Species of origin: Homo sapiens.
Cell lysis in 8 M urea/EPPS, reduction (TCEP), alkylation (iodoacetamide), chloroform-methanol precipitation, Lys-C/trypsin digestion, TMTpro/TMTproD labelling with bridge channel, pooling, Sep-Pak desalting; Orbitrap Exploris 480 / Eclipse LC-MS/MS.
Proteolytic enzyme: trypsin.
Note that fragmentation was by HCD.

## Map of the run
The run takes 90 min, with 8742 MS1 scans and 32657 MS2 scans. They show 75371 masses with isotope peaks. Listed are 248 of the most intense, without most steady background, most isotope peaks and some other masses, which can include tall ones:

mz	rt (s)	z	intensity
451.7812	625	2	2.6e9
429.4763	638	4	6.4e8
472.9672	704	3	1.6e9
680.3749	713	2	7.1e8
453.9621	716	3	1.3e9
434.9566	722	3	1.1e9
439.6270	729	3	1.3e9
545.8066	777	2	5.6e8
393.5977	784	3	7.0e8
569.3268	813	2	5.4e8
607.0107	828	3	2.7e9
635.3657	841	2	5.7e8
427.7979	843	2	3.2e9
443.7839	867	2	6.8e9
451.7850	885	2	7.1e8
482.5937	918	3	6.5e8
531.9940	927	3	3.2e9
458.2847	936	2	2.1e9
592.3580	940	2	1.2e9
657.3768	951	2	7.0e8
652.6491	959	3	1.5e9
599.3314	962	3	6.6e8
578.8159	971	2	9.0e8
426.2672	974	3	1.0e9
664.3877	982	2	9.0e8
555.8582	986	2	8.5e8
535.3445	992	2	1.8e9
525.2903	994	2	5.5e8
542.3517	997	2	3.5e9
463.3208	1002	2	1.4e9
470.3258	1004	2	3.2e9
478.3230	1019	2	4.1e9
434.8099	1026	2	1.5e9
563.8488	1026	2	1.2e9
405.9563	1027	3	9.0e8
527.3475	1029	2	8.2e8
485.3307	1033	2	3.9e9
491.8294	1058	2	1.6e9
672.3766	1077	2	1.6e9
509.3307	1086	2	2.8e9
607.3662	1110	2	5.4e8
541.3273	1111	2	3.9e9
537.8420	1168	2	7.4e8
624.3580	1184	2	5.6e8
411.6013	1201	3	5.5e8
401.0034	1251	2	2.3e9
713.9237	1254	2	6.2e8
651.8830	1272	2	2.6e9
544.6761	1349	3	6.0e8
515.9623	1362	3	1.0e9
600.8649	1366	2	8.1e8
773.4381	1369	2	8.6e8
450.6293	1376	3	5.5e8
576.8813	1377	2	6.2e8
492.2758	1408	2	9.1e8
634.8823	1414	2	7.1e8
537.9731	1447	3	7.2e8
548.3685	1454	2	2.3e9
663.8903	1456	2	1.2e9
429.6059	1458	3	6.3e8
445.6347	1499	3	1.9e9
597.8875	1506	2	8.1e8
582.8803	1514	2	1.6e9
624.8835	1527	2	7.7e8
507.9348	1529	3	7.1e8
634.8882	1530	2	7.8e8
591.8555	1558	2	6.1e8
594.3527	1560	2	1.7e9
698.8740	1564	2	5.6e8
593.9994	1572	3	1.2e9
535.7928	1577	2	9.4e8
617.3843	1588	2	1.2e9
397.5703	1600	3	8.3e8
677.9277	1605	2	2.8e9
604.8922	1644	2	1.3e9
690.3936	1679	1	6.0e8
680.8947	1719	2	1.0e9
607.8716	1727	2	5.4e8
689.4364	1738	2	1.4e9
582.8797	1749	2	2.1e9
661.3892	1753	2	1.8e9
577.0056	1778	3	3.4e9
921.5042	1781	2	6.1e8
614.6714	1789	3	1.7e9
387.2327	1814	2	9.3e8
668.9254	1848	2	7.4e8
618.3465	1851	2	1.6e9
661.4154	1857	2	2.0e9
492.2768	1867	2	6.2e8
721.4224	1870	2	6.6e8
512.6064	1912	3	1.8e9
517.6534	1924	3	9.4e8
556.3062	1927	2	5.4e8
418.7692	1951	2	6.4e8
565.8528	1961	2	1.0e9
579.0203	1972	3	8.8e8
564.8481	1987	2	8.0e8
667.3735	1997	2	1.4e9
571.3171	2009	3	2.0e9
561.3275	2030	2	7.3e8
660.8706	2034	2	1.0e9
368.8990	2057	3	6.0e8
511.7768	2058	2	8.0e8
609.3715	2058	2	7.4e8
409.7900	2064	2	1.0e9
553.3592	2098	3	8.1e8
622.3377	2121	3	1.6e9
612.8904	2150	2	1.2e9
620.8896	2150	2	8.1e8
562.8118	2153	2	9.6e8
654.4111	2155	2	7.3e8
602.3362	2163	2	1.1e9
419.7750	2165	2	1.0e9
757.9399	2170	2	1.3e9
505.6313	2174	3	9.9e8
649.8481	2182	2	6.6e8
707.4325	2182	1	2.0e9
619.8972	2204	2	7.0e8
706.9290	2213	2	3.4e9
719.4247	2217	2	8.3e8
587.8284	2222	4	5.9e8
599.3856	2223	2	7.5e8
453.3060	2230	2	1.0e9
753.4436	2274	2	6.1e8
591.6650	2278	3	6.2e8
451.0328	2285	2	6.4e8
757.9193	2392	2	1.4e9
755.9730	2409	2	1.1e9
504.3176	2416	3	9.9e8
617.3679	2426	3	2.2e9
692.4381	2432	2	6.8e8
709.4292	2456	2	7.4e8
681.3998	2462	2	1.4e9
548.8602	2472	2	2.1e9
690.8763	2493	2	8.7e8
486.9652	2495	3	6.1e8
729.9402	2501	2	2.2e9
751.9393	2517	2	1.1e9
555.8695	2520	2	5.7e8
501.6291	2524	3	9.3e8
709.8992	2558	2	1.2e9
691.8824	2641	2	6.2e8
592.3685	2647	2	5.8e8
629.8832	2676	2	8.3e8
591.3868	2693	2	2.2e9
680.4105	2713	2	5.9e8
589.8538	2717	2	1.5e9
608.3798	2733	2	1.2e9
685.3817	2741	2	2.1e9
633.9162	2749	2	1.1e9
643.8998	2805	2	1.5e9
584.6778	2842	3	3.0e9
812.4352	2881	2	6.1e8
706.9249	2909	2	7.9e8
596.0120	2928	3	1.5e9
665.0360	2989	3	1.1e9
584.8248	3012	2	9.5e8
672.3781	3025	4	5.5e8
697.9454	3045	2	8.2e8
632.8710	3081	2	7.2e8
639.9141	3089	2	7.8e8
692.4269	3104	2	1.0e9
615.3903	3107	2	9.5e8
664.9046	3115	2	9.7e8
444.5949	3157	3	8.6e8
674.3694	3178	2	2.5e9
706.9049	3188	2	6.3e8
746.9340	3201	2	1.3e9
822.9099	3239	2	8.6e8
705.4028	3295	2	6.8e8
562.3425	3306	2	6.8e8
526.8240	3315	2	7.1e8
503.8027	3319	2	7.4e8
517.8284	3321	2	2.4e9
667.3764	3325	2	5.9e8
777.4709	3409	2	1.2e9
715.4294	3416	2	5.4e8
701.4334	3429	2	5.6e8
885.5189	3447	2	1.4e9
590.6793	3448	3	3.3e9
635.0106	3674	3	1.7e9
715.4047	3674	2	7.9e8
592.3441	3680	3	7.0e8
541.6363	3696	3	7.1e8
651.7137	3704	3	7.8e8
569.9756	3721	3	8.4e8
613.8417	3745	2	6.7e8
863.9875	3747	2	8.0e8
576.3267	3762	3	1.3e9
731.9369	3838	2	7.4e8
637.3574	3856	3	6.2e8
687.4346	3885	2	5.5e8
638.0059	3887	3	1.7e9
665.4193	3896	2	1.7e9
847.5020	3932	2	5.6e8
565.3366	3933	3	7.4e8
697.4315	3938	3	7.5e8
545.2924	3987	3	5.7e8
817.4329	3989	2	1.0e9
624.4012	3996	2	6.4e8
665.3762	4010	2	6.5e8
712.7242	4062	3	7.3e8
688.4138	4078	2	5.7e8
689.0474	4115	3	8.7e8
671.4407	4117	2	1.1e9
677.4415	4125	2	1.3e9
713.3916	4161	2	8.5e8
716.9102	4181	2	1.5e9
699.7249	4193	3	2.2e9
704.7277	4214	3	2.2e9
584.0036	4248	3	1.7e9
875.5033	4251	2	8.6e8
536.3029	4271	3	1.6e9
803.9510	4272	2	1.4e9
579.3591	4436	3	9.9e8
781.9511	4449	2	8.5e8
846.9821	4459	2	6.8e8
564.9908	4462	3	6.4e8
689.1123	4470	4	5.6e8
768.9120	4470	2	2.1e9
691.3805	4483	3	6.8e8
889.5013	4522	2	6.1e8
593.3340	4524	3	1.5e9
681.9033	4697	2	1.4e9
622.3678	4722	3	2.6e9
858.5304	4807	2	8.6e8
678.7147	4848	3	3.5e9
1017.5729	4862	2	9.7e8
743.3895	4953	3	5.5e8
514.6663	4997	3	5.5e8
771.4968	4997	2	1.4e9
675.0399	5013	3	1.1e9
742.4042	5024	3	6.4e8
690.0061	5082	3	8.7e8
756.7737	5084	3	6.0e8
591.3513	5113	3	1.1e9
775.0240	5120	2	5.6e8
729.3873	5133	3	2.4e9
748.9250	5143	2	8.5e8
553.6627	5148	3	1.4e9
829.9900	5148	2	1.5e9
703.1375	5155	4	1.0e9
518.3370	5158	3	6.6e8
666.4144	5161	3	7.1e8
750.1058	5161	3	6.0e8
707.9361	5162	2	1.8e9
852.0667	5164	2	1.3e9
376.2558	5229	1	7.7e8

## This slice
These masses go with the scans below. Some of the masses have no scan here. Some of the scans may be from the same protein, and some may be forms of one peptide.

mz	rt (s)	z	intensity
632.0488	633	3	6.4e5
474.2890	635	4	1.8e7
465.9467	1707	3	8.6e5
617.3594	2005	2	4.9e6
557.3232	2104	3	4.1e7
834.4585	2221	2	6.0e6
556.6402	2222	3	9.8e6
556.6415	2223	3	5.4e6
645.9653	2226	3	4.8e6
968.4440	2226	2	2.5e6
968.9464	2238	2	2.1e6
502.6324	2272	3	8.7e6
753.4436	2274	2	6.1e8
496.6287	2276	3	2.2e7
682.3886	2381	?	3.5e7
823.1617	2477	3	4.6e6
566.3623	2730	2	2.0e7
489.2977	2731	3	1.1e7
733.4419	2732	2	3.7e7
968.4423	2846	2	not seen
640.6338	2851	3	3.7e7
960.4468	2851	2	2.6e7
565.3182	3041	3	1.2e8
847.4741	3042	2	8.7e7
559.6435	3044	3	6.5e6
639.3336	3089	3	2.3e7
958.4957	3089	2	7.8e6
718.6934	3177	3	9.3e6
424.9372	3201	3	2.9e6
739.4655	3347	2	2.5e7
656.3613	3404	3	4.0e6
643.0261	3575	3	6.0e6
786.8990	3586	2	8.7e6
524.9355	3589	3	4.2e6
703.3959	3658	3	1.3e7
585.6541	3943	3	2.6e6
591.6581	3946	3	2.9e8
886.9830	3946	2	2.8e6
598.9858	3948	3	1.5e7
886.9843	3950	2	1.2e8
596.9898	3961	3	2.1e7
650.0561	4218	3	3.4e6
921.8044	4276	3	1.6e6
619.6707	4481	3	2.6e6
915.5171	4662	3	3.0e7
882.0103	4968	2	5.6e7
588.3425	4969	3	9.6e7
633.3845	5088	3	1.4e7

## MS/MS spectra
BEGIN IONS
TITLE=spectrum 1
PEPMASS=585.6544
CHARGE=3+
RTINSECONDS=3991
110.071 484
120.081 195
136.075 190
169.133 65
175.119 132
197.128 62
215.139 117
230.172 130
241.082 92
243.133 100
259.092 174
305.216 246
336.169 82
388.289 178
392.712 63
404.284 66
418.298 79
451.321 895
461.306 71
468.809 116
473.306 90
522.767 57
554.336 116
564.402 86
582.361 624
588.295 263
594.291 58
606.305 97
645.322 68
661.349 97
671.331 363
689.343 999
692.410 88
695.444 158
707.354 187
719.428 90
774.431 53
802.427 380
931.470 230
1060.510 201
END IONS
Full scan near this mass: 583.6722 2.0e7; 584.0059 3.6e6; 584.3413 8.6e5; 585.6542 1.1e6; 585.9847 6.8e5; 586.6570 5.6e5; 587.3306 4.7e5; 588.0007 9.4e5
Candidates: no peptide assigned

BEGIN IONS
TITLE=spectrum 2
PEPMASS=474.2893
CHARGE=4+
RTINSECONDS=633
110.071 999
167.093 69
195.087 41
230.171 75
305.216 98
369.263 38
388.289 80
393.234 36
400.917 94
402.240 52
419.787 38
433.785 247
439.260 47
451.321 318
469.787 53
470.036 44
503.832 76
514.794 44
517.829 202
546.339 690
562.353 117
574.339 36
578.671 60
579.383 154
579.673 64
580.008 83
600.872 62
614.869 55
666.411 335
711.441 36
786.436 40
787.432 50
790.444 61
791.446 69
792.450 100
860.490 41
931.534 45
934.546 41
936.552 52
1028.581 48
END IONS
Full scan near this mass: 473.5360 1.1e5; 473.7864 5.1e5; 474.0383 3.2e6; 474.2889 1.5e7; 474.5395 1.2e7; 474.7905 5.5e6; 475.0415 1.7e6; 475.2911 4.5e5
Candidates:
- [TMTpro]-K[TMTpro]EPAGHSQK[TMTpro] (confident)
Protein: Protein RRP5 homolog (PDCD11, Q14690)
Explained peaks: 110.071 (Imm-H) | 167.093 (int. GH-CO) | 195.087 (int. GH) | 305.216 (cleaved tag) | 369.263 (b1++) | 393.234 (y4-H2O++) | 402.240 (y4++) | 433.785 (b2++) | 439.260 (b7+++) | 451.321 (y1) | 469.787 (p-H2O++++) | 470.036 (p-NH3++++) | 514.794 (y7++) | 517.829 (b4++) | 546.339 (b5++) | 562.353 (y2-NH3) | 579.383 (y2) | 614.869 (b6++) | 666.411 (y3) | 786.436 (y4-NH3) | 860.490 (y5) | 931.534 (y6) | 1028.581 (y7)

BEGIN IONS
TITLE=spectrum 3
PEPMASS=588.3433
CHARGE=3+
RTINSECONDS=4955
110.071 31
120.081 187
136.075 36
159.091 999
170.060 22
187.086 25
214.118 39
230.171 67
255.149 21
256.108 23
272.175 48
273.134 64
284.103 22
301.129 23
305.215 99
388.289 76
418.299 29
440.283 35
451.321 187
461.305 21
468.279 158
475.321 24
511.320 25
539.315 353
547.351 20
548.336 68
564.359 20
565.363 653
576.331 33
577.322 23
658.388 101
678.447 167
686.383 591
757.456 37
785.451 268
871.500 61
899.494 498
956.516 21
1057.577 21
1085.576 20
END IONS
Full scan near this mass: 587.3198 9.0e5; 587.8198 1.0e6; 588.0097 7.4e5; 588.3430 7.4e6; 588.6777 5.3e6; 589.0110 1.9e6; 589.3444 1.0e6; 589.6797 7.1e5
Candidates:
- [TMTpro]-YAFVNWINK[TMTpro] (confident)
Protein: Plastin-3 (PLS3, P13797) (or a close relative)
Explained peaks: 120.081 (Imm-F) | 136.075 (Imm-Y) | 159.091 (Imm-W) | 214.118 (int. VN) | 273.134 (int. NW-CO) | 301.129 (int. NW) | 305.215 (cleaved tag) | 440.283 (a1) | 451.321 (y1) | 468.279 (b1) | 511.320 (a2) | 539.315 (b2) | 547.351 (y2-H2O) | 548.336 (y2-NH3) | 565.363 (y2) | 658.388 (a3) | 678.447 (y3) | 686.383 (b3) | 757.456 (a4) | 785.451 (b4) | 871.500 (a5) | 899.494 (b5) | 1057.577 (a6) | 1085.576 (b6)

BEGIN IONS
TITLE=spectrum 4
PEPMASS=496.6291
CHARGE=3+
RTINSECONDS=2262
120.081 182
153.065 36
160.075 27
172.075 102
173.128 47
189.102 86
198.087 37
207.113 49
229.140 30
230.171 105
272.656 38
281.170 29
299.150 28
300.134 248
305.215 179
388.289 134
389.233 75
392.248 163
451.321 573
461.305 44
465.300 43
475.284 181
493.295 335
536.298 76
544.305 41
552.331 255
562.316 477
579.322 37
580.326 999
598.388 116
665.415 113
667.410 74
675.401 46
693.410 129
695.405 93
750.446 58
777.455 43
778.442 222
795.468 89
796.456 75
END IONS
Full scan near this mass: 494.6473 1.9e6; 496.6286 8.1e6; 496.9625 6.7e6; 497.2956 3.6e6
Candidates:
- [TMTpro]-STSIQS[Dehydrated]FK[TMTpro] (fairly confident)
Protein: Plastin-3 (PLS3, P13797)
Explained peaks: 120.081 (Imm-F) | 198.087 (int. QS[Dehydrated]) | 305.215 (cleaved tag) | 389.233 (y4-H2O++) | 392.248 (b1) | 451.321 (y1) | 465.300 (a2) | 475.284 (b2-H2O) | 493.295 (b2) | 552.331 (a3) | 562.316 (b3-H2O) | 580.326 (b3) | 598.388 (y2) | 665.415 (a4) | 667.410 (y3) | 675.401 (b4-H2O) | 693.410 (b4) | 777.455 (y4-H2O) | 778.442 (y4-NH3) | 795.468 (y4)

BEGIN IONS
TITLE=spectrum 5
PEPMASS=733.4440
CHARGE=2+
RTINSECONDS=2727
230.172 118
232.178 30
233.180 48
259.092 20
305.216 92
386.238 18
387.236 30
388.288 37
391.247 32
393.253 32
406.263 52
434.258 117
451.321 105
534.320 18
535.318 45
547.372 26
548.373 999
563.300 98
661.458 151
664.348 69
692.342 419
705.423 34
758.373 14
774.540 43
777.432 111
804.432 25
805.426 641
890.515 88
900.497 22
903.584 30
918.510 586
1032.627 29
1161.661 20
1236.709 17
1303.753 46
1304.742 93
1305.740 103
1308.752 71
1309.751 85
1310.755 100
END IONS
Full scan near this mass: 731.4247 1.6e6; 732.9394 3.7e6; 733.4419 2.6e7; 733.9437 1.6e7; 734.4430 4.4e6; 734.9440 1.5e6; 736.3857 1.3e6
Candidates:
- [TMTpro]-EEELLPK[TMTpro] (confident)
Protein: Retinol dehydrogenase 14 (RDH14, Q9HBH5)
Explained peaks: 259.092 (int. EE) | 305.216 (cleaved tag) | 406.263 (a1) | 434.258 (b1) | 451.321 (y1) | 548.373 (y2) | 563.300 (b2) | 661.458 (y3) | 664.348 (a3) | 692.342 (b3) | 774.540 (y4) | 777.432 (a4) | 805.426 (b4) | 890.515 (a5) | 900.497 (b5-H2O) | 903.584 (y5) | 918.510 (b5) | 1032.627 (y6)

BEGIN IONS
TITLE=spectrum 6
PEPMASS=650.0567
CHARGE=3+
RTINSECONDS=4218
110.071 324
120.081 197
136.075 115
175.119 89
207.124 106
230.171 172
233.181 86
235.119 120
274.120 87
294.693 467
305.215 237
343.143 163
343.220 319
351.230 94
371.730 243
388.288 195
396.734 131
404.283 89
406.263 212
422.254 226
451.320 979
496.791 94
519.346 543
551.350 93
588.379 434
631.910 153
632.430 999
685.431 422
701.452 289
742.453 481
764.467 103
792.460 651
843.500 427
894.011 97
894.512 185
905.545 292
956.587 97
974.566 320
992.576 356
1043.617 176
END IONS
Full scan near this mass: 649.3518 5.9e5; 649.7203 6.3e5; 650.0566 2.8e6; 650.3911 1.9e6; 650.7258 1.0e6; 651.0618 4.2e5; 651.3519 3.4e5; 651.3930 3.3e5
Candidates:
- [TMTpro]-TLLC[Carbamidomethyl]LSLTGPHK[TMTpro] (confident)
Protein: Protein RRP5 homolog (PDCD11, Q14690)
Explained peaks: 110.071 (Imm-H) | 207.124 (int. PH-CO) | 235.119 (int. PH) | 274.120 (int. LC[Carbamidomethyl]) | 294.693 (y2++) | 305.215 (cleaved tag) | 343.220 (y3++) | 371.730 (y4++) | 406.263 (b1) | 422.254 (y5++) | 451.320 (y1) | 519.346 (b2) | 588.379 (y2) | 632.430 (b3) | 685.431 (y3) | 742.453 (y4) | 764.467 (a4) | 792.460 (b4) | 843.500 (y5) | 905.545 (b5) | 956.587 (y6) | 974.566 (b6-H2O) | 992.576 (b6) | 1043.617 (y7)

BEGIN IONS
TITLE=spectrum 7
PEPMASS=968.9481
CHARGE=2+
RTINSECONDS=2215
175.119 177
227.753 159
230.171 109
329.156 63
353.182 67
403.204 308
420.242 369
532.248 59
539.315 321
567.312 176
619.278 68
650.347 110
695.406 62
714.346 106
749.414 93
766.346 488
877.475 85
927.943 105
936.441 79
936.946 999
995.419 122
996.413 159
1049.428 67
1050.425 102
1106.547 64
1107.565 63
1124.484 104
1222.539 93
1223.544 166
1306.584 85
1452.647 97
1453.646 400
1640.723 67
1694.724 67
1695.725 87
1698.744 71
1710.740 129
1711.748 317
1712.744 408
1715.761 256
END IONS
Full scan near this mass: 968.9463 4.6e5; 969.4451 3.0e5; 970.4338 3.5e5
Candidates:
- [TMTpro]-DFM[Oxidation]VQGGDFSEGNGR picked at isotope +1 (confident)
Protein: Peptidyl-prolyl cis-trans isomerase G (PPIG, Q13427)
Explained peaks: 175.119 (y1) | 329.156 (y3-NH3) | 403.204 (y4) | 420.242 (b1) | 532.248 (y5) | 539.315 (a2) | 567.312 (b2) | 619.278 (y6) | 650.347 (b3-CH4SO) | 714.346 (b3) | 749.414 (b4-CH4SO) | 766.346 (y7) | 877.475 (b5-CH4SO) | 936.441 (p-CH4SO++) | 936.946 (p-CH4SO++ iso1) | 995.419 (y10) | 996.413 (y10 iso1) | 1106.547 (b8-CH4SO) | 1222.539 (y12) | 1223.544 (y12 iso1) | 1452.647 (y14-CH4SO) | 1453.646 (y14-CH4SO iso1)

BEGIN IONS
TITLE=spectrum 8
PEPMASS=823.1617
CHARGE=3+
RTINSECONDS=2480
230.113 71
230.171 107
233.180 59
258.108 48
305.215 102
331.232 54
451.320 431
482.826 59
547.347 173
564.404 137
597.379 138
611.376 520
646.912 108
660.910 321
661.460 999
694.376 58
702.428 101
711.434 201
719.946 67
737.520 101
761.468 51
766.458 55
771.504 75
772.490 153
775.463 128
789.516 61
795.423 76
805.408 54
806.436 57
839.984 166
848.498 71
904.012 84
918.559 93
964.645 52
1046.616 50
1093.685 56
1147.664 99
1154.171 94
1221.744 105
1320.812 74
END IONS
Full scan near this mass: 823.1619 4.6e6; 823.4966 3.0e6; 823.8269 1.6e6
Candidates:
- [TMTpro]-K[TMTpro]LNEQVTQEQPLK[TMTpro] (confident)
Protein: Protein RRP5 homolog (PDCD11, Q14690)
Explained peaks: 230.113 (int. TQ) | 258.108 (int. EQ) | 305.215 (cleaved tag) | 331.232 (y3++) | 451.320 (y1) | 482.826 (b3++) | 547.347 (b4++) | 564.404 (y2) | 611.376 (b5++) | 660.910 (b6++) | 661.460 (y3) | 702.428 (b7-H2O++) | 711.434 (b7++) | 737.520 (b1) | 766.458 (b8-H2O++) | 771.504 (y4-H2O) | 772.490 (y4-NH3) | 775.463 (b8++) | 789.516 (y4) | 839.984 (b9++) | 904.012 (b10++) | 918.559 (y5) | 964.645 (b3) | 1046.616 (y6) | 1093.685 (b4) | 1147.664 (y7) | 1221.744 (b5) | 1320.812 (b6)

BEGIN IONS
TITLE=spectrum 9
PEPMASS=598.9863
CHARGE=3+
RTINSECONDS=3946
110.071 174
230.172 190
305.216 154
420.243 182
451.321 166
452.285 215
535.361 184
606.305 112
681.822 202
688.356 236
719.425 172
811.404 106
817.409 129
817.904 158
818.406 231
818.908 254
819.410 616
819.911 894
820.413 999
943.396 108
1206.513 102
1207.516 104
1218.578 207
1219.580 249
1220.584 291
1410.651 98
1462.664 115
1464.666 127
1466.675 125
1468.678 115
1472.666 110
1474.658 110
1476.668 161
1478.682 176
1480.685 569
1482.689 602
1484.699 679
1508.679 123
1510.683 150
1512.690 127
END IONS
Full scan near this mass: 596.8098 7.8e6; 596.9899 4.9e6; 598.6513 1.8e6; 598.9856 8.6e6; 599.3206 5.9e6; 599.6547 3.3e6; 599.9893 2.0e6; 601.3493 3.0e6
Candidates: unknown

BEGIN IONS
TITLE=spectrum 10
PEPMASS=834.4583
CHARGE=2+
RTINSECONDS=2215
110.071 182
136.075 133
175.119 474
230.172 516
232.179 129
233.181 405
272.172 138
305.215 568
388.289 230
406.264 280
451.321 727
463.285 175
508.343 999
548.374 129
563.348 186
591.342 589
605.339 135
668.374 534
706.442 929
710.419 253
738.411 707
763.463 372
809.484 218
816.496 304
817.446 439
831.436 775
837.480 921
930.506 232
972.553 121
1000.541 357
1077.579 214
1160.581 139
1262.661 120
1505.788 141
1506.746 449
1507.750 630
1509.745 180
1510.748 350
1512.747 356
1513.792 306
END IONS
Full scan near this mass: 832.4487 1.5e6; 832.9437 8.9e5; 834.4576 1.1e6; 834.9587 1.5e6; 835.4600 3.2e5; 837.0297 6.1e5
Candidates:
- [TMTpro]-TGQFVYC[Carbamidomethyl]GK[TMTpro] (confident)
Protein: Large ribosomal subunit protein uL2 (RPL8, P62917)
Explained peaks: 136.075 (Imm-Y) | 305.215 (cleaved tag) | 406.264 (b1) | 451.321 (y1) | 463.285 (b2) | 508.343 (y2) | 563.348 (a3) | 591.342 (b3) | 668.374 (y3) | 710.419 (a4) | 738.411 (b4) | 809.484 (a5) | 831.436 (y4) | 837.480 (b5) | 930.506 (y5) | 972.553 (a6) | 1000.541 (b6) | 1077.579 (y6) | 1160.581 (b7) | 1262.661 (y8)

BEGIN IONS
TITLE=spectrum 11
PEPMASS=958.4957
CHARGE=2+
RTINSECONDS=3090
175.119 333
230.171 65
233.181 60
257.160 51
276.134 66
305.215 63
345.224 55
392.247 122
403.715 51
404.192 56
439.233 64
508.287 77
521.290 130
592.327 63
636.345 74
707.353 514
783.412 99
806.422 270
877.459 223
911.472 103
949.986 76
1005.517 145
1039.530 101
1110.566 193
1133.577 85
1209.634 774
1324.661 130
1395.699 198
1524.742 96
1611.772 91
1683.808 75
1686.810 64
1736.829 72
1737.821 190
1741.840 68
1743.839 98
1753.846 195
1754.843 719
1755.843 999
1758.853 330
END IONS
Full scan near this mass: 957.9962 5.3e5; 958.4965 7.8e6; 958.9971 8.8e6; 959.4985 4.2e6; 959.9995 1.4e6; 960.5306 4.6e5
Candidates:
- [TMTpro]-SEADVAQQFQYAVR (confident)
Protein: Gamma-tubulin complex component 3 (TUBGCP3, Q96CW5)
Explained peaks: 175.119 (y1) | 257.160 (y2-NH3) | 276.134 (int. QF) | 305.215 (cleaved tag) | 345.224 (y3) | 392.247 (b1) | 404.192 (int. QQF) | 508.287 (y4) | 521.290 (b2) | 592.327 (b3) | 636.345 (y5) | 707.353 (b4) | 783.412 (y6) | 806.422 (b5) | 877.459 (b6) | 911.472 (y7) | 949.986 (p-NH3++) | 1005.517 (b7) | 1039.530 (y8) | 1110.566 (y9) | 1133.577 (b8) | 1209.634 (y10) | 1324.661 (y11) | 1395.699 (y12) | 1524.742 (y13)

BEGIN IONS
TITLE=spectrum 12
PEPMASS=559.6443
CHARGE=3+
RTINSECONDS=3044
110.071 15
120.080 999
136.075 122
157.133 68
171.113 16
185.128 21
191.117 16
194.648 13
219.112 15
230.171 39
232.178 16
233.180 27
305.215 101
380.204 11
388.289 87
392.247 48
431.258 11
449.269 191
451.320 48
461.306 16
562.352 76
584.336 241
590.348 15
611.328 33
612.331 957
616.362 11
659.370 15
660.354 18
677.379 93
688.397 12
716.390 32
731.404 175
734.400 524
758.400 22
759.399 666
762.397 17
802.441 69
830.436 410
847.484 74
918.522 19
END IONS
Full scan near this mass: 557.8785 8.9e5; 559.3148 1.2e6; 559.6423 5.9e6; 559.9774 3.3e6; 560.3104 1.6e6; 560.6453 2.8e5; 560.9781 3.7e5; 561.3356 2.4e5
Candidates:
- [TMTpro]-SGYFALGN[Ammonia-loss]EK[TMTpro] (leaning)
Protein: U3 small nucleolar RNA-associated protein 18 homolog (UTP18, Q9Y5J1), if the peptide is right
Explained peaks: 120.080 (Imm-F) | 136.075 (Imm-Y) | 157.133 (int. AL-CO) | 171.113 (int. LG) | 185.128 (int. AL) | 191.117 (int. FA-CO) | 219.112 (int. FA) | 305.215 (cleaved tag) | 392.247 (b1) | 431.258 (b2-H2O) | 449.269 (b2) | 451.320 (y1) | 562.352 (y2-H2O) | 584.336 (a3) | 612.331 (b3) | 659.370 (y3-H2O) | 660.354 (y3-NH3) | 677.379 (y3) | 716.390 (y4-H2O) | 731.404 (a4) | 734.400 (y4) | 759.399 (b4) | 802.441 (a5) | 830.436 (b5) | 847.484 (y5) | 918.522 (y6)

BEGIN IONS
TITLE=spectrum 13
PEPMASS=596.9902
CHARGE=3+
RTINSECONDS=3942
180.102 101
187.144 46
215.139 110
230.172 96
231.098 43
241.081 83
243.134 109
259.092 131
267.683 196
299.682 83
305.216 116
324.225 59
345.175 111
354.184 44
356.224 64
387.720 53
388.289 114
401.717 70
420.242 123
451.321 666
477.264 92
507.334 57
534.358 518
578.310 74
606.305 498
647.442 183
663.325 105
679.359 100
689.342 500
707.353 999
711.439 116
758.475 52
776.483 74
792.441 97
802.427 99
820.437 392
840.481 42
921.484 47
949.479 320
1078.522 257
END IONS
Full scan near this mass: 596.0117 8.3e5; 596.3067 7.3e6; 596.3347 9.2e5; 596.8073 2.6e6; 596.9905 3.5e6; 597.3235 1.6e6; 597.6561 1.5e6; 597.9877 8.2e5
Candidates:
- [TMTpro]-DGETLEELM[Oxidation]K[TMTpro] (confident)
Protein: Plastin-3 (PLS3, P13797)
Explained peaks: 187.144 (int. TL-CO) | 215.139 (int. TL) | 231.098 (int. ET) | 241.081 (int. EE-H2O) | 243.134 (int. LE) | 259.092 (int. EE) | 267.683 (y2-CH4SO++) | 299.682 (y2++) | 305.216 (cleaved tag) | 324.225 (y3-CH4SO++) | 356.224 (y3++) | 420.242 (b1) | 451.321 (y1) | 477.264 (b2) | 534.358 (y2-CH4SO) | 578.310 (a3) | 606.305 (b3) | 647.442 (y3-CH4SO) | 679.359 (a4) | 689.342 (b4-H2O) | 707.353 (b4) | 711.439 (y3) | 776.483 (y4-CH4SO) | 792.441 (a5) | 802.427 (b5-H2O) | 820.437 (b5) | 840.481 (y4) | 921.484 (a6) | 949.479 (b6) | 1078.522 (b7)

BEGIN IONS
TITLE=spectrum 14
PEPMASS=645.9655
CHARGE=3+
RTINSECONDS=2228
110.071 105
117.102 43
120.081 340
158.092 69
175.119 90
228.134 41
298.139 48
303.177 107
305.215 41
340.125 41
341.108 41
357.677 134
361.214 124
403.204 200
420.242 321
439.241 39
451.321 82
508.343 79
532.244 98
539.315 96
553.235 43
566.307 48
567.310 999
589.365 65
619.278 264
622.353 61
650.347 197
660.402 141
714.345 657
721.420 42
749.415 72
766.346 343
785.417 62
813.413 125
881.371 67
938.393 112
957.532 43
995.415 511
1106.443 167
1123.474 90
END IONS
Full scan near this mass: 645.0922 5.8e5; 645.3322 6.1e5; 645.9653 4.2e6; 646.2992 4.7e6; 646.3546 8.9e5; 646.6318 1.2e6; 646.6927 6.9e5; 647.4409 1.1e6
Candidates:
- [TMTpro]-DFM[Oxidation]VQGGDFSEGNGR (confident)
Protein: Peptidyl-prolyl cis-trans isomerase G (PPIG, Q13427)
Explained peaks: 120.081 (Imm-F) | 158.092 (y1-NH3) | 175.119 (y1) | 228.134 (int. VQ) | 305.215 (cleaved tag) | 403.204 (y4) | 420.242 (b1) | 532.244 (y5) | 539.315 (a2) | 553.235 (y11-H2O++) | 567.310 (b2) | 619.278 (y6) | 650.347 (b3-CH4SO) | 714.345 (b3) | 749.415 (b4-CH4SO) | 766.346 (y7) | 785.417 (a4) | 813.413 (b4) | 881.371 (y8) | 938.393 (y9) | 995.415 (y10) | 1106.443 (y11-NH3) | 1123.474 (y11)

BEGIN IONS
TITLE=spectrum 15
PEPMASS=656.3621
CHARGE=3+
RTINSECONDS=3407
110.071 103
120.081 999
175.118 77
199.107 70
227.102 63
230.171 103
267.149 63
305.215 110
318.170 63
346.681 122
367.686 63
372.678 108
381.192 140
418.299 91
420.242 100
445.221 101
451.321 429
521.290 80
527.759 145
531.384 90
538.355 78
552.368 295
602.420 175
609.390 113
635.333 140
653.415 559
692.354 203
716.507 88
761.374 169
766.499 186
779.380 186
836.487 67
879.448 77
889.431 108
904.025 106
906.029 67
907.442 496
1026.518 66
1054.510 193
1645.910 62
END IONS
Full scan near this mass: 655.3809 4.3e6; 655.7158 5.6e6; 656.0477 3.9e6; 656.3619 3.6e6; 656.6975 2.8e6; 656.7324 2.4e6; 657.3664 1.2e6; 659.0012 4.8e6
Candidates:
- [TMTpro]-DTNGSQFFITTK[TMTpro] (confident)
Protein: Peptidyl-prolyl cis-trans isomerase G (PPIG, Q13427)
Explained peaks: 120.081 (Imm-F) | 305.215 (cleaved tag) | 420.242 (b1) | 451.321 (y1) | 521.290 (b2) | 552.368 (y2) | 635.333 (b3) | 653.415 (y3) | 692.354 (b4) | 761.374 (b5-H2O) | 766.499 (y4) | 779.380 (b5) | 879.448 (a6) | 889.431 (b6-H2O) | 907.442 (b6) | 1026.518 (a7) | 1054.510 (b7)

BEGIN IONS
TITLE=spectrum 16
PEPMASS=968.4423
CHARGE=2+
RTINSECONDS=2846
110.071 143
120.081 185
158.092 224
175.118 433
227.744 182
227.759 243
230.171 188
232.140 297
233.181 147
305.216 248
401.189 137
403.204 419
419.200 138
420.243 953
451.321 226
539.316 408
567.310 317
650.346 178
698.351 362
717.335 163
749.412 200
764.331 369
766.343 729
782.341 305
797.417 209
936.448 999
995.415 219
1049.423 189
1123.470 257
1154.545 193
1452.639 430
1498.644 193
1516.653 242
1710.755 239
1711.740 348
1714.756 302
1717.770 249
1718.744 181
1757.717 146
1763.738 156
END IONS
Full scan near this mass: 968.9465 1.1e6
The same neutral mass as scan 14, at another charge, but 10 min later. Recurring here: that scan's b1, b2, y1, y4, y7, y10 and y11.
Candidates:
- [TMTpro]-DFM[Oxidation]VQGGDFSEGNGR (confident)
Protein: Peptidyl-prolyl cis-trans isomerase G (PPIG, Q13427)
Explained peaks: 120.081 (Imm-F) | 158.092 (y1-NH3) | 175.118 (y1) | 232.140 (y2) | 305.216 (cleaved tag) | 403.204 (y4) | 420.243 (b1) | 539.316 (a2) | 567.310 (b2) | 650.346 (b3-CH4SO) | 749.412 (b4-CH4SO) | 766.343 (y7) | 936.448 (p-CH4SO++) | 995.415 (y10) | 1123.470 (y11) | 1452.639 (y14-CH4SO) | 1498.644 (y14-H2O) | 1516.653 (y14)

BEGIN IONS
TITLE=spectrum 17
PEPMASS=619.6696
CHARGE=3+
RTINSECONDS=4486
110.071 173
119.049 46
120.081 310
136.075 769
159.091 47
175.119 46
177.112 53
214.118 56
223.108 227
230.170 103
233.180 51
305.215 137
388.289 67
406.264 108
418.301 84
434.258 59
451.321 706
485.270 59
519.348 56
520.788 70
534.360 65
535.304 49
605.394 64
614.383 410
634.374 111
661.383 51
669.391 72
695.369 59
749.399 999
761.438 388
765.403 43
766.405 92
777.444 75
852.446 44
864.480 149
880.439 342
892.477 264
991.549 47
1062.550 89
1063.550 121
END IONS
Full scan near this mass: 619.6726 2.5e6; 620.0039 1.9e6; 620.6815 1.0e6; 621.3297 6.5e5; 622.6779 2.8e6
Candidates:
- [TMTpro]-TLDDMISYYK[TMTpro] (confident)
Protein: Coiled-coil domain-containing protein 174 (CCDC174, Q6PII3)
Explained peaks: 136.075 (Imm-Y) | 305.215 (cleaved tag) | 406.264 (b1) | 451.321 (y1) | 519.348 (b2) | 614.383 (y2) | 634.374 (b3) | 749.399 (b4) | 777.444 (y3) | 852.446 (a5) | 864.480 (y4) | 880.439 (b5) | 1062.550 (b7-H2O)

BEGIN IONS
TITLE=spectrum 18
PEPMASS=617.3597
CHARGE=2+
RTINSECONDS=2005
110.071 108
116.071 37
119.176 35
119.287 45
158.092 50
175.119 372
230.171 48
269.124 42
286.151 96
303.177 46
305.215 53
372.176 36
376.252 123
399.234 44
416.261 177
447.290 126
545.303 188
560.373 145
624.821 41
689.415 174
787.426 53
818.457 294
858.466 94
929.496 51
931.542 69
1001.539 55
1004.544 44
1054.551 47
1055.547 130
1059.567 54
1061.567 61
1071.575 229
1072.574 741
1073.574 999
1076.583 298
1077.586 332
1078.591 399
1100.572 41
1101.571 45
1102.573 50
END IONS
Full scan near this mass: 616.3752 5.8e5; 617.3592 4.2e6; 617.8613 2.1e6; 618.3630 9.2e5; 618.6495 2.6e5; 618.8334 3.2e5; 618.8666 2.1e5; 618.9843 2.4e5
Candidates:
- [TMTpro]-AALEELQR (confident)
Protein: Gamma-tubulin complex component 3 (TUBGCP3, Q96CW5)
Explained peaks: 158.092 (y1-NH3) | 175.119 (y1) | 286.151 (y2-NH3) | 303.177 (y2) | 305.215 (cleaved tag) | 372.176 (int. LEE) | 376.252 (b1) | 399.234 (y3-NH3) | 416.261 (y3) | 447.290 (b2) | 545.303 (y4) | 560.373 (b3) | 689.415 (b4) | 787.426 (y6) | 818.457 (b5) | 858.466 (y7) | 931.542 (b6)

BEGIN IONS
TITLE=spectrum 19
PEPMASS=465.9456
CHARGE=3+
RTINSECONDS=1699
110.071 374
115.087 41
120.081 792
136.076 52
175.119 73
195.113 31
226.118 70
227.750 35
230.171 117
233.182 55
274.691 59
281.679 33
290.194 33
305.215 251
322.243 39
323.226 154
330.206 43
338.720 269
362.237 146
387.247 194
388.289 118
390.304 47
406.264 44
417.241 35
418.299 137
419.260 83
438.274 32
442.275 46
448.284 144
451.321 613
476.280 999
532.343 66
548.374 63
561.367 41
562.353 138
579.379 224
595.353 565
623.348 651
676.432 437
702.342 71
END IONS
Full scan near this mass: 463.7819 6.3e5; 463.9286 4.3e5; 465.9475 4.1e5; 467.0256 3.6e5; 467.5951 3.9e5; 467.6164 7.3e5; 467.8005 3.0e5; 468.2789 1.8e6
Candidates:
- [TMTpro]-GNFPPQK[TMTpro] (confident)
Protein: U3 small nucleolar RNA-associated protein 18 homolog (UTP18, Q9Y5J1)
Explained peaks: 120.081 (Imm-F) | 195.113 (int. PP) | 226.118 (int. PQ) | 281.679 (y2-NH3++) | 290.194 (y2++) | 305.215 (cleaved tag) | 330.206 (y3-NH3++) | 338.720 (y3++) | 362.237 (b1) | 387.247 (y4++) | 448.284 (a2) | 451.321 (y1) | 476.280 (b2) | 561.367 (y2-H2O) | 562.353 (y2-NH3) | 579.379 (y2) | 595.353 (a3) | 623.348 (b3) | 676.432 (y3)

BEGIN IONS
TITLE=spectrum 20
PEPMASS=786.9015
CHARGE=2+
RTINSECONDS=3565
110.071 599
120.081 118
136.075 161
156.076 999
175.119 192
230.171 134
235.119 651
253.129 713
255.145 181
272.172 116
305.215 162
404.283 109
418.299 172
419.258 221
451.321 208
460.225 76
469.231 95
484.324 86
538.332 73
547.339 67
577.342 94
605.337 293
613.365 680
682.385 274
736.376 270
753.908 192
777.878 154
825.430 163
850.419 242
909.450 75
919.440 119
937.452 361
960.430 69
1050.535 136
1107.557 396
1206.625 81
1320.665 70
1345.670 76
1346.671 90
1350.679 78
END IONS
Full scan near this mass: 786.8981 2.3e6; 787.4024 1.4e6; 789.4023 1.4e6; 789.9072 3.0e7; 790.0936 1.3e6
Candidates:
- [TMTpro]-NWMNSLGVNPH (confident)
Protein: Plastin-3 (PLS3, P13797)
Explained peaks: 110.071 (Imm-H) | 156.076 (y1) | 235.119 (y2-H2O) | 253.129 (y2) | 305.215 (cleaved tag) | 419.258 (b1) | 577.342 (a2) | 605.337 (b2) | 736.376 (b3) | 850.419 (b4) | 909.450 (a5) | 919.440 (b5-H2O) | 937.452 (b5) | 1050.535 (b6) | 1107.557 (b7) | 1206.625 (b8) | 1320.665 (b9)

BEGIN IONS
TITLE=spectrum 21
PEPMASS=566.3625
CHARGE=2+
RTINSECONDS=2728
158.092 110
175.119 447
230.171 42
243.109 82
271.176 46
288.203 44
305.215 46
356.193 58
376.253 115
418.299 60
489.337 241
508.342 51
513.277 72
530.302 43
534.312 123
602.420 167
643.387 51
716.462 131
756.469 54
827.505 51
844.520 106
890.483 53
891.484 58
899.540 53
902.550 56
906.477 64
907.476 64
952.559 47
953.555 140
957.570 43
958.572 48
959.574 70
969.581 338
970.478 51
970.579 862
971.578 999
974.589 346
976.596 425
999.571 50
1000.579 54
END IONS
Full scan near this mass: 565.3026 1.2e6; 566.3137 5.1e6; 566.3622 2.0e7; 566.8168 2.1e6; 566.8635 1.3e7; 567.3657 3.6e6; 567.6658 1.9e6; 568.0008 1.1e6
Candidates:
- [TMTpro]-ALLNQLR (confident)
Protein: Gamma-tubulin complex component 3 (TUBGCP3, Q96CW5)
Explained peaks: 158.092 (y1-NH3) | 175.119 (y1) | 271.176 (y2-NH3) | 288.203 (y2) | 305.215 (cleaved tag) | 356.193 (int. LNQ) | 376.253 (b1) | 489.337 (b2) | 513.277 (y4-NH3) | 530.302 (y4) | 602.420 (b3) | 643.387 (y5) | 716.462 (b4) | 756.469 (y6) | 844.520 (b5)

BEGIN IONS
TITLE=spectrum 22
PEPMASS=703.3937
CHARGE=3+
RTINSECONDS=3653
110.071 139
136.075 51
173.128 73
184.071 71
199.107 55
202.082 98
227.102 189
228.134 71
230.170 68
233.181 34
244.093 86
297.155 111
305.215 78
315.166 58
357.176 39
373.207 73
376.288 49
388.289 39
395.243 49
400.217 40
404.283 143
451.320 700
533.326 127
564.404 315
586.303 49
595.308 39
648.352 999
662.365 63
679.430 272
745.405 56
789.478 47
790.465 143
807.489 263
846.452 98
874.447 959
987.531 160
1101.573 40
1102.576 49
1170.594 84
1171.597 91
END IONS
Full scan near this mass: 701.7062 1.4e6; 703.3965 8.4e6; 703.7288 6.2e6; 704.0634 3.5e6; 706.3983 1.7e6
Candidates:
- [TMTpro]-VEDPEINSIQDIK[TMTpro] (confident)
Protein: Protein RRP5 homolog (PDCD11, Q14690)
Explained peaks: 184.071 (int. NS-H2O) | 199.107 (int. PE-CO) | 202.082 (int. NS) | 227.102 (int. PE) | 228.134 (int. IN) | 244.093 (int. QD) | 297.155 (int. INS-H2O) | 305.215 (cleaved tag) | 315.166 (int. INS) | 357.176 (int. EIN) | 376.288 (a1) | 395.243 (y4-H2O++) | 404.283 (b1) | 451.320 (y1) | 533.326 (b2) | 564.404 (y2) | 648.352 (b3) | 679.430 (y3) | 745.405 (b4) | 789.478 (y4-H2O) | 790.465 (y4-NH3) | 807.489 (y4) | 846.452 (a5) | 874.447 (b5) | 987.531 (b6) | 1101.573 (b7) | 1102.576 (b7 iso1) | 1170.594 (b8-H2O) | 1171.597 (b8-H2O iso1)

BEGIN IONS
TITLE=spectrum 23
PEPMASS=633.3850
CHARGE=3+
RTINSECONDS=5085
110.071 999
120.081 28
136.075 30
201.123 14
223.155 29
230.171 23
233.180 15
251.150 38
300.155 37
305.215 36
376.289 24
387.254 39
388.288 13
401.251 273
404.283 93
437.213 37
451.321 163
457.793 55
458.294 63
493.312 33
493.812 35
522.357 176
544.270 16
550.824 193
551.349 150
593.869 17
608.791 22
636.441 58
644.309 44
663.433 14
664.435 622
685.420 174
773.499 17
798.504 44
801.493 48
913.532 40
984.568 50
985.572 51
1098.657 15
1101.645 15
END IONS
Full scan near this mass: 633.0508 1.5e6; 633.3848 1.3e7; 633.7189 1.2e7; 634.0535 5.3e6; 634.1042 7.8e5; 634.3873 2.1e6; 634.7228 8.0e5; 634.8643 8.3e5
Candidates:
- [TMTpro]-VFLHLADIYAK[TMTpro] (confident)
Protein: Protein RRP5 homolog (PDCD11, Q14690)
Explained peaks: 110.071 (Imm-H) | 120.081 (Imm-F) | 136.075 (Imm-Y) | 223.155 (int. LH-CO) | 251.150 (int. LH) | 300.155 (int. LAD) | 305.215 (cleaved tag) | 376.289 (a1) | 401.251 (b4++) | 404.283 (b1) | 437.213 (int. HLAD) | 451.321 (y1) | 457.793 (b5++) | 458.294 (b5++ iso1) | 493.312 (b6++) | 493.812 (b6++ iso1) | 522.357 (y2) | 550.824 (b7++) | 551.349 (b2) | 636.441 (a3) | 664.435 (b3) | 685.420 (y3) | 773.499 (a4) | 798.504 (y4) | 801.493 (b4) | 913.532 (y5) | 984.568 (y6) | 985.572 (y6 iso1)

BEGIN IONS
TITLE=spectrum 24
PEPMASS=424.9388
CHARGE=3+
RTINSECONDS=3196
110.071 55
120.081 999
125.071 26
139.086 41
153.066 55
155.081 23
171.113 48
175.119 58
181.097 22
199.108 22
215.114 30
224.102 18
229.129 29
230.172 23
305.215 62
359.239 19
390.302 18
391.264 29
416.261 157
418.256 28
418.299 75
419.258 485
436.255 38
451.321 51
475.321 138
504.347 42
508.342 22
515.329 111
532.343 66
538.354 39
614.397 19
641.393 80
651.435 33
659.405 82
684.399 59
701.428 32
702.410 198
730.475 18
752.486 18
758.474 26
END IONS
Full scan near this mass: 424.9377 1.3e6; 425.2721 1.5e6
Candidates:
- [TMTpro]-LGPSVVGLAR (confident)
Protein: Protein RRP5 homolog (PDCD11, Q14690)
Explained peaks: 155.081 (int. GP) | 171.113 (int. GL) | 175.119 (y1) | 229.129 (y2-NH3) | 305.215 (cleaved tag) | 359.239 (y3) | 390.302 (a1) | 416.261 (y4) | 418.299 (b1) | 419.258 (p-NH3+++) | 475.321 (b2) | 515.329 (y5) | 614.397 (y6) | 641.393 (b4-H2O) | 659.405 (b4) | 684.399 (y7-NH3) | 701.428 (y7) | 730.475 (a5) | 758.474 (b5)

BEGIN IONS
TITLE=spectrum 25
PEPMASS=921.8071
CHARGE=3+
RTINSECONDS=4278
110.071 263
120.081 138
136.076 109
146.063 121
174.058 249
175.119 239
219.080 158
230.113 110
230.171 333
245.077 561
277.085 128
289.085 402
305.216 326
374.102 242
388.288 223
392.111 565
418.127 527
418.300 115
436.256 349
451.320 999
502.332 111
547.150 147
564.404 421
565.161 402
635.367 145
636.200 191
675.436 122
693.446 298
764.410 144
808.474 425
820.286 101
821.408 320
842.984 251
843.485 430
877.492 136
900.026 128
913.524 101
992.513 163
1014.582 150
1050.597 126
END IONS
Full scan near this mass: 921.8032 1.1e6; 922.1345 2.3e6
Candidates:
- [Acetyl]-MDEM[Oxidation]ATTQISK[TMTpro]DELDELK[TMTpro] (confident)
Protein: Plastin-3 (PLS3, P13797)
Explained peaks: 146.063 (a1) | 174.058 (b1) | 219.080 (int. M[Oxidation]A) | 230.113 (int. TQ) | 245.077 (int. DE) | 277.085 (int. EM[Oxidation]) | 289.085 (b2) | 305.216 (cleaved tag) | 374.102 (int. DEM[Oxidation]-H2O) | 392.111 (int. DEM[Oxidation]) | 418.127 (b3) | 451.320 (y1) | 547.150 (b4-H2O) | 564.404 (y2) | 565.161 (b4) | 635.367 (int. SK[TMTpro]D) | 636.200 (b5) | 675.436 (y3-H2O) | 693.446 (y3) | 764.410 (int. SK[TMTpro]DE) | 808.474 (y4) | 820.286 (b7-H2O) | 842.984 (y9++) | 843.485 (y9++ iso1) | 1050.597 (y6)

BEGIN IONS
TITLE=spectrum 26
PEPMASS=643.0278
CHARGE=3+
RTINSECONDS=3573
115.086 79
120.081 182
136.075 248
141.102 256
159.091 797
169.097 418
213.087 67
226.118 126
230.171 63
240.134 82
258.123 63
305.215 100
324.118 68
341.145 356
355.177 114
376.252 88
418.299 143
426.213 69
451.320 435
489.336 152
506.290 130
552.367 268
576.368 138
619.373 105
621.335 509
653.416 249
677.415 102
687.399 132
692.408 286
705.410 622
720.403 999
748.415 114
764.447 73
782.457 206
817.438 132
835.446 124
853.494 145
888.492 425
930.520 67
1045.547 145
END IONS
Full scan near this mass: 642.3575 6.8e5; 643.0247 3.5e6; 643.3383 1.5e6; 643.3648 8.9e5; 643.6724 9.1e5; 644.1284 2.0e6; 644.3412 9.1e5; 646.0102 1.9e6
Candidates:
- [TMTpro]-AMGGVPAWAETTK[TMTpro] (confident)
Protein: U3 small nucleolar RNA-associated protein 18 homolog (UTP18, Q9Y5J1)
Explained peaks: 141.102 (int. PA-CO) | 159.091 (Imm-W) | 169.097 (int. PA) | 258.123 (int. AW) | 305.215 (cleaved tag) | 355.177 (int. PAW) | 376.252 (b1) | 426.213 (int. PAWA) | 451.320 (y1) | 552.367 (y2) | 621.335 (b4) | 653.416 (y3) | 692.408 (a5) | 720.403 (b5) | 764.447 (y4-H2O) | 782.457 (y4) | 853.494 (y5) | 888.492 (b7)

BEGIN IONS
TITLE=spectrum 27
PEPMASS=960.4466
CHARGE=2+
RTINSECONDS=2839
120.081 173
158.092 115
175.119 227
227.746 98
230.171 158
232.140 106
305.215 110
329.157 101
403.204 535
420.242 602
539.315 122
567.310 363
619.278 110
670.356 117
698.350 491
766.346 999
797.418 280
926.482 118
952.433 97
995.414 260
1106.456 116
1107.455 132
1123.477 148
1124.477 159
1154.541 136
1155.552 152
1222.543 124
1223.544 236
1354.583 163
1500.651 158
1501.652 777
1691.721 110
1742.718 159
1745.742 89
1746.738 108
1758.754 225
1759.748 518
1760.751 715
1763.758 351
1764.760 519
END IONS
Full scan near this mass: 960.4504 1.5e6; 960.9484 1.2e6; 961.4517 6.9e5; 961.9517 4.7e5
Against scan 16, the neutral mass is about 15.99 Da lighter. Shared peaks include scan 16's b1, b2, y1, y2, y4, y7, y10 and y11. Shifted by that mass: scan 16's y14 to 1500.651.
Candidates:
- [TMTpro]-DFMVQGGDFSEGNGR (confident)
Protein: Peptidyl-prolyl cis-trans isomerase G (PPIG, Q13427)
Explained peaks: 120.081 (Imm-F) | 158.092 (y1-NH3) | 175.119 (y1) | 232.140 (y2) | 305.215 (cleaved tag) | 329.157 (y3-NH3) | 403.204 (y4) | 420.242 (b1) | 539.315 (a2) | 567.310 (b2) | 619.278 (y6) | 670.356 (a3) | 698.350 (b3) | 766.346 (y7) | 797.418 (b4) | 995.414 (y10) | 1106.456 (y11-NH3) | 1107.455 (y11-NH3 iso1) | 1123.477 (y11) | 1124.477 (y11 iso1) | 1154.541 (b8) | 1155.552 (b8 iso1) | 1222.543 (y12) | 1500.651 (y14)

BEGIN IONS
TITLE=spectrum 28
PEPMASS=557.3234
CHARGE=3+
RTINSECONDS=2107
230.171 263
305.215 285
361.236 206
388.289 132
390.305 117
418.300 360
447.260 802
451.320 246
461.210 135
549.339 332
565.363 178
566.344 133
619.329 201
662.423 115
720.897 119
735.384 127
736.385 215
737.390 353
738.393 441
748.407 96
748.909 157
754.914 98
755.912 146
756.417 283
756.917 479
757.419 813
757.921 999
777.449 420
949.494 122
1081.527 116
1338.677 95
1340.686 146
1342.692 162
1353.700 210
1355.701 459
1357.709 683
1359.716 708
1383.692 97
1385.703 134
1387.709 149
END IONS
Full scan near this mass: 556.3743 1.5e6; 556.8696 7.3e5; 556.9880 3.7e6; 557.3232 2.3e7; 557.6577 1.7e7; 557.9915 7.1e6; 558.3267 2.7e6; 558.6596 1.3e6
Candidates:
- [TMTpro]-LMLDGDRNK[TMTpro] (confident)
Protein: Plastin-3 (PLS3, P13797)
Explained peaks: 305.215 (cleaved tag) | 361.236 (y3++) | 390.305 (a1) | 418.300 (b1) | 447.260 (y5++) | 451.320 (y1) | 549.339 (b2) | 565.363 (y2) | 662.423 (b3) | 777.449 (b4) | 949.494 (b6)

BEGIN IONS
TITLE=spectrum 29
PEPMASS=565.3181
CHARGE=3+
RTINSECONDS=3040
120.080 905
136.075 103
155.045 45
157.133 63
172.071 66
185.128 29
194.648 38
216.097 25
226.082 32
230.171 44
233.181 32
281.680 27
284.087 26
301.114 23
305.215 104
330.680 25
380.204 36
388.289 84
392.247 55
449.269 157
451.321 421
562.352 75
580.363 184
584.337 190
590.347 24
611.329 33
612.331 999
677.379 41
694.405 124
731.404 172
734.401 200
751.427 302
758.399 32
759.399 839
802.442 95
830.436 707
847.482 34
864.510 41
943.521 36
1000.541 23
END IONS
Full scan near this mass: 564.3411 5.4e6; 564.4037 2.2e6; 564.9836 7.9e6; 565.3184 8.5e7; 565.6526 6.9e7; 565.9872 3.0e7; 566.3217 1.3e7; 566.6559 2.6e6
Candidates:
- [TMTpro]-SGYFALGNEK[TMTpro] (confident)
Protein: U3 small nucleolar RNA-associated protein 18 homolog (UTP18, Q9Y5J1)
Explained peaks: 120.080 (Imm-F) | 136.075 (Imm-Y) | 157.133 (int. AL-CO) | 172.071 (int. GN) | 185.128 (int. AL) | 281.680 (y2-H2O++) | 301.114 (int. GNE) | 305.215 (cleaved tag) | 392.247 (b1) | 449.269 (b2) | 451.321 (y1) | 562.352 (y2-H2O) | 580.363 (y2) | 584.337 (a3) | 612.331 (b3) | 677.379 (y3-NH3) | 694.405 (y3) | 731.404 (a4) | 734.401 (y4-NH3) | 751.427 (y4) | 759.399 (b4) | 802.442 (a5) | 830.436 (b5) | 847.482 (y5-NH3) | 864.510 (y5) | 943.521 (b6) | 1000.541 (b7)

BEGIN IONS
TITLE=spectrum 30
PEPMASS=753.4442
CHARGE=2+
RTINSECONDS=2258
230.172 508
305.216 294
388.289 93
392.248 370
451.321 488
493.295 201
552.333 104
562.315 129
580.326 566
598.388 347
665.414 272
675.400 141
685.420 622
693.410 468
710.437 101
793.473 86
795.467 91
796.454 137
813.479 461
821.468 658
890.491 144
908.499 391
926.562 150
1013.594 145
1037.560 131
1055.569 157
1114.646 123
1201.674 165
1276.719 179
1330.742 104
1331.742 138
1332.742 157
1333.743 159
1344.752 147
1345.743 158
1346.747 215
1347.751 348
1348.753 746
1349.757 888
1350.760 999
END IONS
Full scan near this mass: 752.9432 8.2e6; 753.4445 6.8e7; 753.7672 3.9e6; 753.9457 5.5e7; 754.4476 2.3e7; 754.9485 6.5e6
Against scan 4, this peptide measures about 18.01 Da heavier. The peaks in common include scan 4's b1, b2, b3, b4, y1 and y2. Moved by the same mass: that scan's y3 to 685.420, y4 to 813.479.
Candidates:
- [TMTpro]-STSIQSFK[TMTpro] (confident)
Protein: Plastin-3 (PLS3, P13797)
Explained peaks: 305.216 (cleaved tag) | 392.248 (b1) | 451.321 (y1) | 493.295 (b2) | 552.333 (a3) | 562.315 (b3-H2O) | 580.326 (b3) | 598.388 (y2) | 665.414 (a4) | 675.400 (b4-H2O) | 685.420 (y3) | 693.410 (b4) | 793.473 (a5) | 795.467 (y4-H2O) | 796.454 (y4-NH3) | 813.479 (y4) | 821.468 (b5) | 890.491 (b6-H2O) | 908.499 (b6) | 926.562 (y5) | 1013.594 (y6) | 1037.560 (b7-H2O) | 1055.569 (b7) | 1114.646 (y7)

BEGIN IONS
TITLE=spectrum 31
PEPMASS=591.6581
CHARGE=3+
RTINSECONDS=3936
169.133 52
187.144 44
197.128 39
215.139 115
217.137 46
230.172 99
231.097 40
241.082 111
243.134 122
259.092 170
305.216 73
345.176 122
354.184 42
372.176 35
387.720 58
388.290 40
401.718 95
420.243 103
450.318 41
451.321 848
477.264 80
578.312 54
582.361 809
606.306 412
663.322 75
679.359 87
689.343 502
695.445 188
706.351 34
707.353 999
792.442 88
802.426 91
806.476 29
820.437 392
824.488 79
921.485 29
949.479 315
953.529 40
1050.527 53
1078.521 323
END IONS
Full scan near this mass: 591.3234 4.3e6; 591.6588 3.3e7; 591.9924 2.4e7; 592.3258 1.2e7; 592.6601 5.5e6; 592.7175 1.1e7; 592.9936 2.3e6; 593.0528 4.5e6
Relative to scan 13, the neutral mass is about 16.00 Da lighter. The peaks in common include scan 13's b1, b2, b3, b4, b5, b6, b7 and y1. Moved by the same mass: that scan's y3 to 695.445, y4 to 824.488.
Candidates:
- [TMTpro]-DGETLEELMK[TMTpro] (confident)
Protein: Plastin-3 (PLS3, P13797)
Explained peaks: 187.144 (int. TL-CO) | 197.128 (int. TL-H2O) | 215.139 (int. TL) | 231.097 (int. ET) | 241.082 (int. EE-H2O) | 243.134 (int. LE) | 259.092 (int. EE) | 305.216 (cleaved tag) | 372.176 (int. LEE) | 420.243 (b1) | 451.321 (y1) | 477.264 (b2) | 578.312 (a3) | 582.361 (y2) | 606.306 (b3) | 679.359 (a4) | 689.343 (b4-H2O) | 695.445 (y3) | 707.353 (b4) | 792.442 (a5) | 802.426 (b5-H2O) | 806.476 (y4-H2O) | 820.437 (b5) | 824.488 (y4) | 921.485 (a6) | 949.479 (b6) | 953.529 (y5) | 1050.527 (a7) | 1078.521 (b7)

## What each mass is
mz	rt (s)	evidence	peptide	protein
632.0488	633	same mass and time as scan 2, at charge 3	[TMTpro]-K[TMTpro]EPAGHSQK[TMTpro]	PDCD11
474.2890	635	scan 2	[TMTpro]-K[TMTpro]EPAGHSQK[TMTpro]	PDCD11
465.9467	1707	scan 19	[TMTpro]-GNFPPQK[TMTpro]	UTP18
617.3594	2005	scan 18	[TMTpro]-AALEELQR	TUBGCP3
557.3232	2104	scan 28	[TMTpro]-LMLDGDRNK[TMTpro]	PLS3
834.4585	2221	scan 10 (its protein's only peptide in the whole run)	[TMTpro]-TGQFVYC[Carbamidomethyl]GK[TMTpro]	RPL8 (rests on one peptide)
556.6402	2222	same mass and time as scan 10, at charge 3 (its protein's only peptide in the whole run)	[TMTpro]-TGQFVYC[Carbamidomethyl]GK[TMTpro]	RPL8 (rests on one peptide)
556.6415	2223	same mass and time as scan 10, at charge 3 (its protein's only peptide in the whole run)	[TMTpro]-TGQFVYC[Carbamidomethyl]GK[TMTpro]	RPL8 (rests on one peptide)
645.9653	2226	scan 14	[TMTpro]-DFM[Oxidation]VQGGDFSEGNGR	PPIG
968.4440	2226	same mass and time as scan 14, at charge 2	[TMTpro]-DFM[Oxidation]VQGGDFSEGNGR	PPIG
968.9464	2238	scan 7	[TMTpro]-DFM[Oxidation]VQGGDFSEGNGR picked at isotope +1	PPIG
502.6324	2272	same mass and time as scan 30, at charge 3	[TMTpro]-STSIQSFK[TMTpro]	PLS3
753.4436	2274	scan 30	[TMTpro]-STSIQSFK[TMTpro]	PLS3
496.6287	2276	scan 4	[TMTpro]-STSIQS[Dehydrated]FK[TMTpro]	PLS3
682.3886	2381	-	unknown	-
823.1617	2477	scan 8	[TMTpro]-K[TMTpro]LNEQVTQEQPLK[TMTpro]	PDCD11
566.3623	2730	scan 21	[TMTpro]-ALLNQLR	TUBGCP3
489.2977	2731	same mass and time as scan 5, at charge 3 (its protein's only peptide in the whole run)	[TMTpro]-EEELLPK[TMTpro]	RDH14 (rests on one peptide)
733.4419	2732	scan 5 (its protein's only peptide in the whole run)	[TMTpro]-EEELLPK[TMTpro]	RDH14 (rests on one peptide)
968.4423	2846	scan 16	[TMTpro]-DFM[Oxidation]VQGGDFSEGNGR	PPIG
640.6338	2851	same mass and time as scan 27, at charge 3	[TMTpro]-DFMVQGGDFSEGNGR	PPIG
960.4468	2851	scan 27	[TMTpro]-DFMVQGGDFSEGNGR	PPIG
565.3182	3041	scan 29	[TMTpro]-SGYFALGNEK[TMTpro]	UTP18
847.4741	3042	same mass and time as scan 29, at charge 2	[TMTpro]-SGYFALGNEK[TMTpro]	UTP18
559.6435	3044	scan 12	[TMTpro]-SGYFALGN[Ammonia-loss]EK[TMTpro] (uncertain)	UTP18, if the peptide is right
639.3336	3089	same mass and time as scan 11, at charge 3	[TMTpro]-SEADVAQQFQYAVR	TUBGCP3
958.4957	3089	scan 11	[TMTpro]-SEADVAQQFQYAVR	TUBGCP3
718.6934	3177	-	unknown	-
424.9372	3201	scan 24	[TMTpro]-LGPSVVGLAR	PDCD11
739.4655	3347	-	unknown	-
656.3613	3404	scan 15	[TMTpro]-DTNGSQFFITTK[TMTpro]	PPIG
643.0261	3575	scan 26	[TMTpro]-AMGGVPAWAETTK[TMTpro]	UTP18
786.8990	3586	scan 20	[TMTpro]-NWMNSLGVNPH	PLS3
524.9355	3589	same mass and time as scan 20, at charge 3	[TMTpro]-NWMNSLGVNPH	PLS3
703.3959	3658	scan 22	[TMTpro]-VEDPEINSIQDIK[TMTpro]	PDCD11
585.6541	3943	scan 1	unknown	-
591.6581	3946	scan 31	[TMTpro]-DGETLEELMK[TMTpro]	PLS3
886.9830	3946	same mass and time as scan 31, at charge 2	[TMTpro]-DGETLEELMK[TMTpro]	PLS3
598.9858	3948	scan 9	unknown	-
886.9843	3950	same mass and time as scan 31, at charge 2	[TMTpro]-DGETLEELMK[TMTpro]	PLS3
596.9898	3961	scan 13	[TMTpro]-DGETLEELM[Oxidation]K[TMTpro]	PLS3
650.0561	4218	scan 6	[TMTpro]-TLLC[Carbamidomethyl]LSLTGPHK[TMTpro]	PDCD11
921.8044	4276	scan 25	[Acetyl]-MDEM[Oxidation]ATTQISK[TMTpro]DELDELK[TMTpro]	PLS3
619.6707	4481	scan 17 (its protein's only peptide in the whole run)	[TMTpro]-TLDDMISYYK[TMTpro]	CCDC174 (rests on one peptide)
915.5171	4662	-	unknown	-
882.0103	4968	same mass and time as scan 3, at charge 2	[TMTpro]-YAFVNWINK[TMTpro]	PLS3 (or a close relative)
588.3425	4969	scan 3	[TMTpro]-YAFVNWINK[TMTpro]	PLS3 (or a close relative)
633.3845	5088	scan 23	[TMTpro]-VFLHLADIYAK[TMTpro]	PDCD11

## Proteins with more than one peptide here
- Scans 2, 6, 8, 22, 23 and 24: 6 peptides of Protein RRP5 homolog (PDCD11, Q14690). These scans cover residues 122-134, 620-628, 1215-1226, 1310-1322, 1343-1352 and 1693-1703 of its 1871 residues.
- Scans 3, 4, 13, 20, 25, 28, 30 and 31: 6 peptides of Plastin-3 (PLS3, P13797). These scans cover residues 1-18, 60-68, 127-135, 257-266, 405-415 and 538-545 of its 630 residues. 1 of the peptides could also come from a close relative.
- Scans 7, 14, 15, 16 and 27: 2 peptides of Peptidyl-prolyl cis-trans isomerase G (PPIG, Q13427). These scans cover residues 71-85 and 118-129 of its 754 residues.
- Scans 11, 18 and 21: 3 peptides of Gamma-tubulin complex component 3 (TUBGCP3, Q96CW5). These scans cover residues 24-37, 770-776 and 795-802 of its 907 residues.
- Scans 19, 26 and 29: 3 peptides of U3 small nucleolar RNA-associated protein 18 homolog (UTP18, Q9Y5J1). These scans cover residues 132-138, 189-201 and 533-542 of its 556 residues. Scan 12 may belong here too.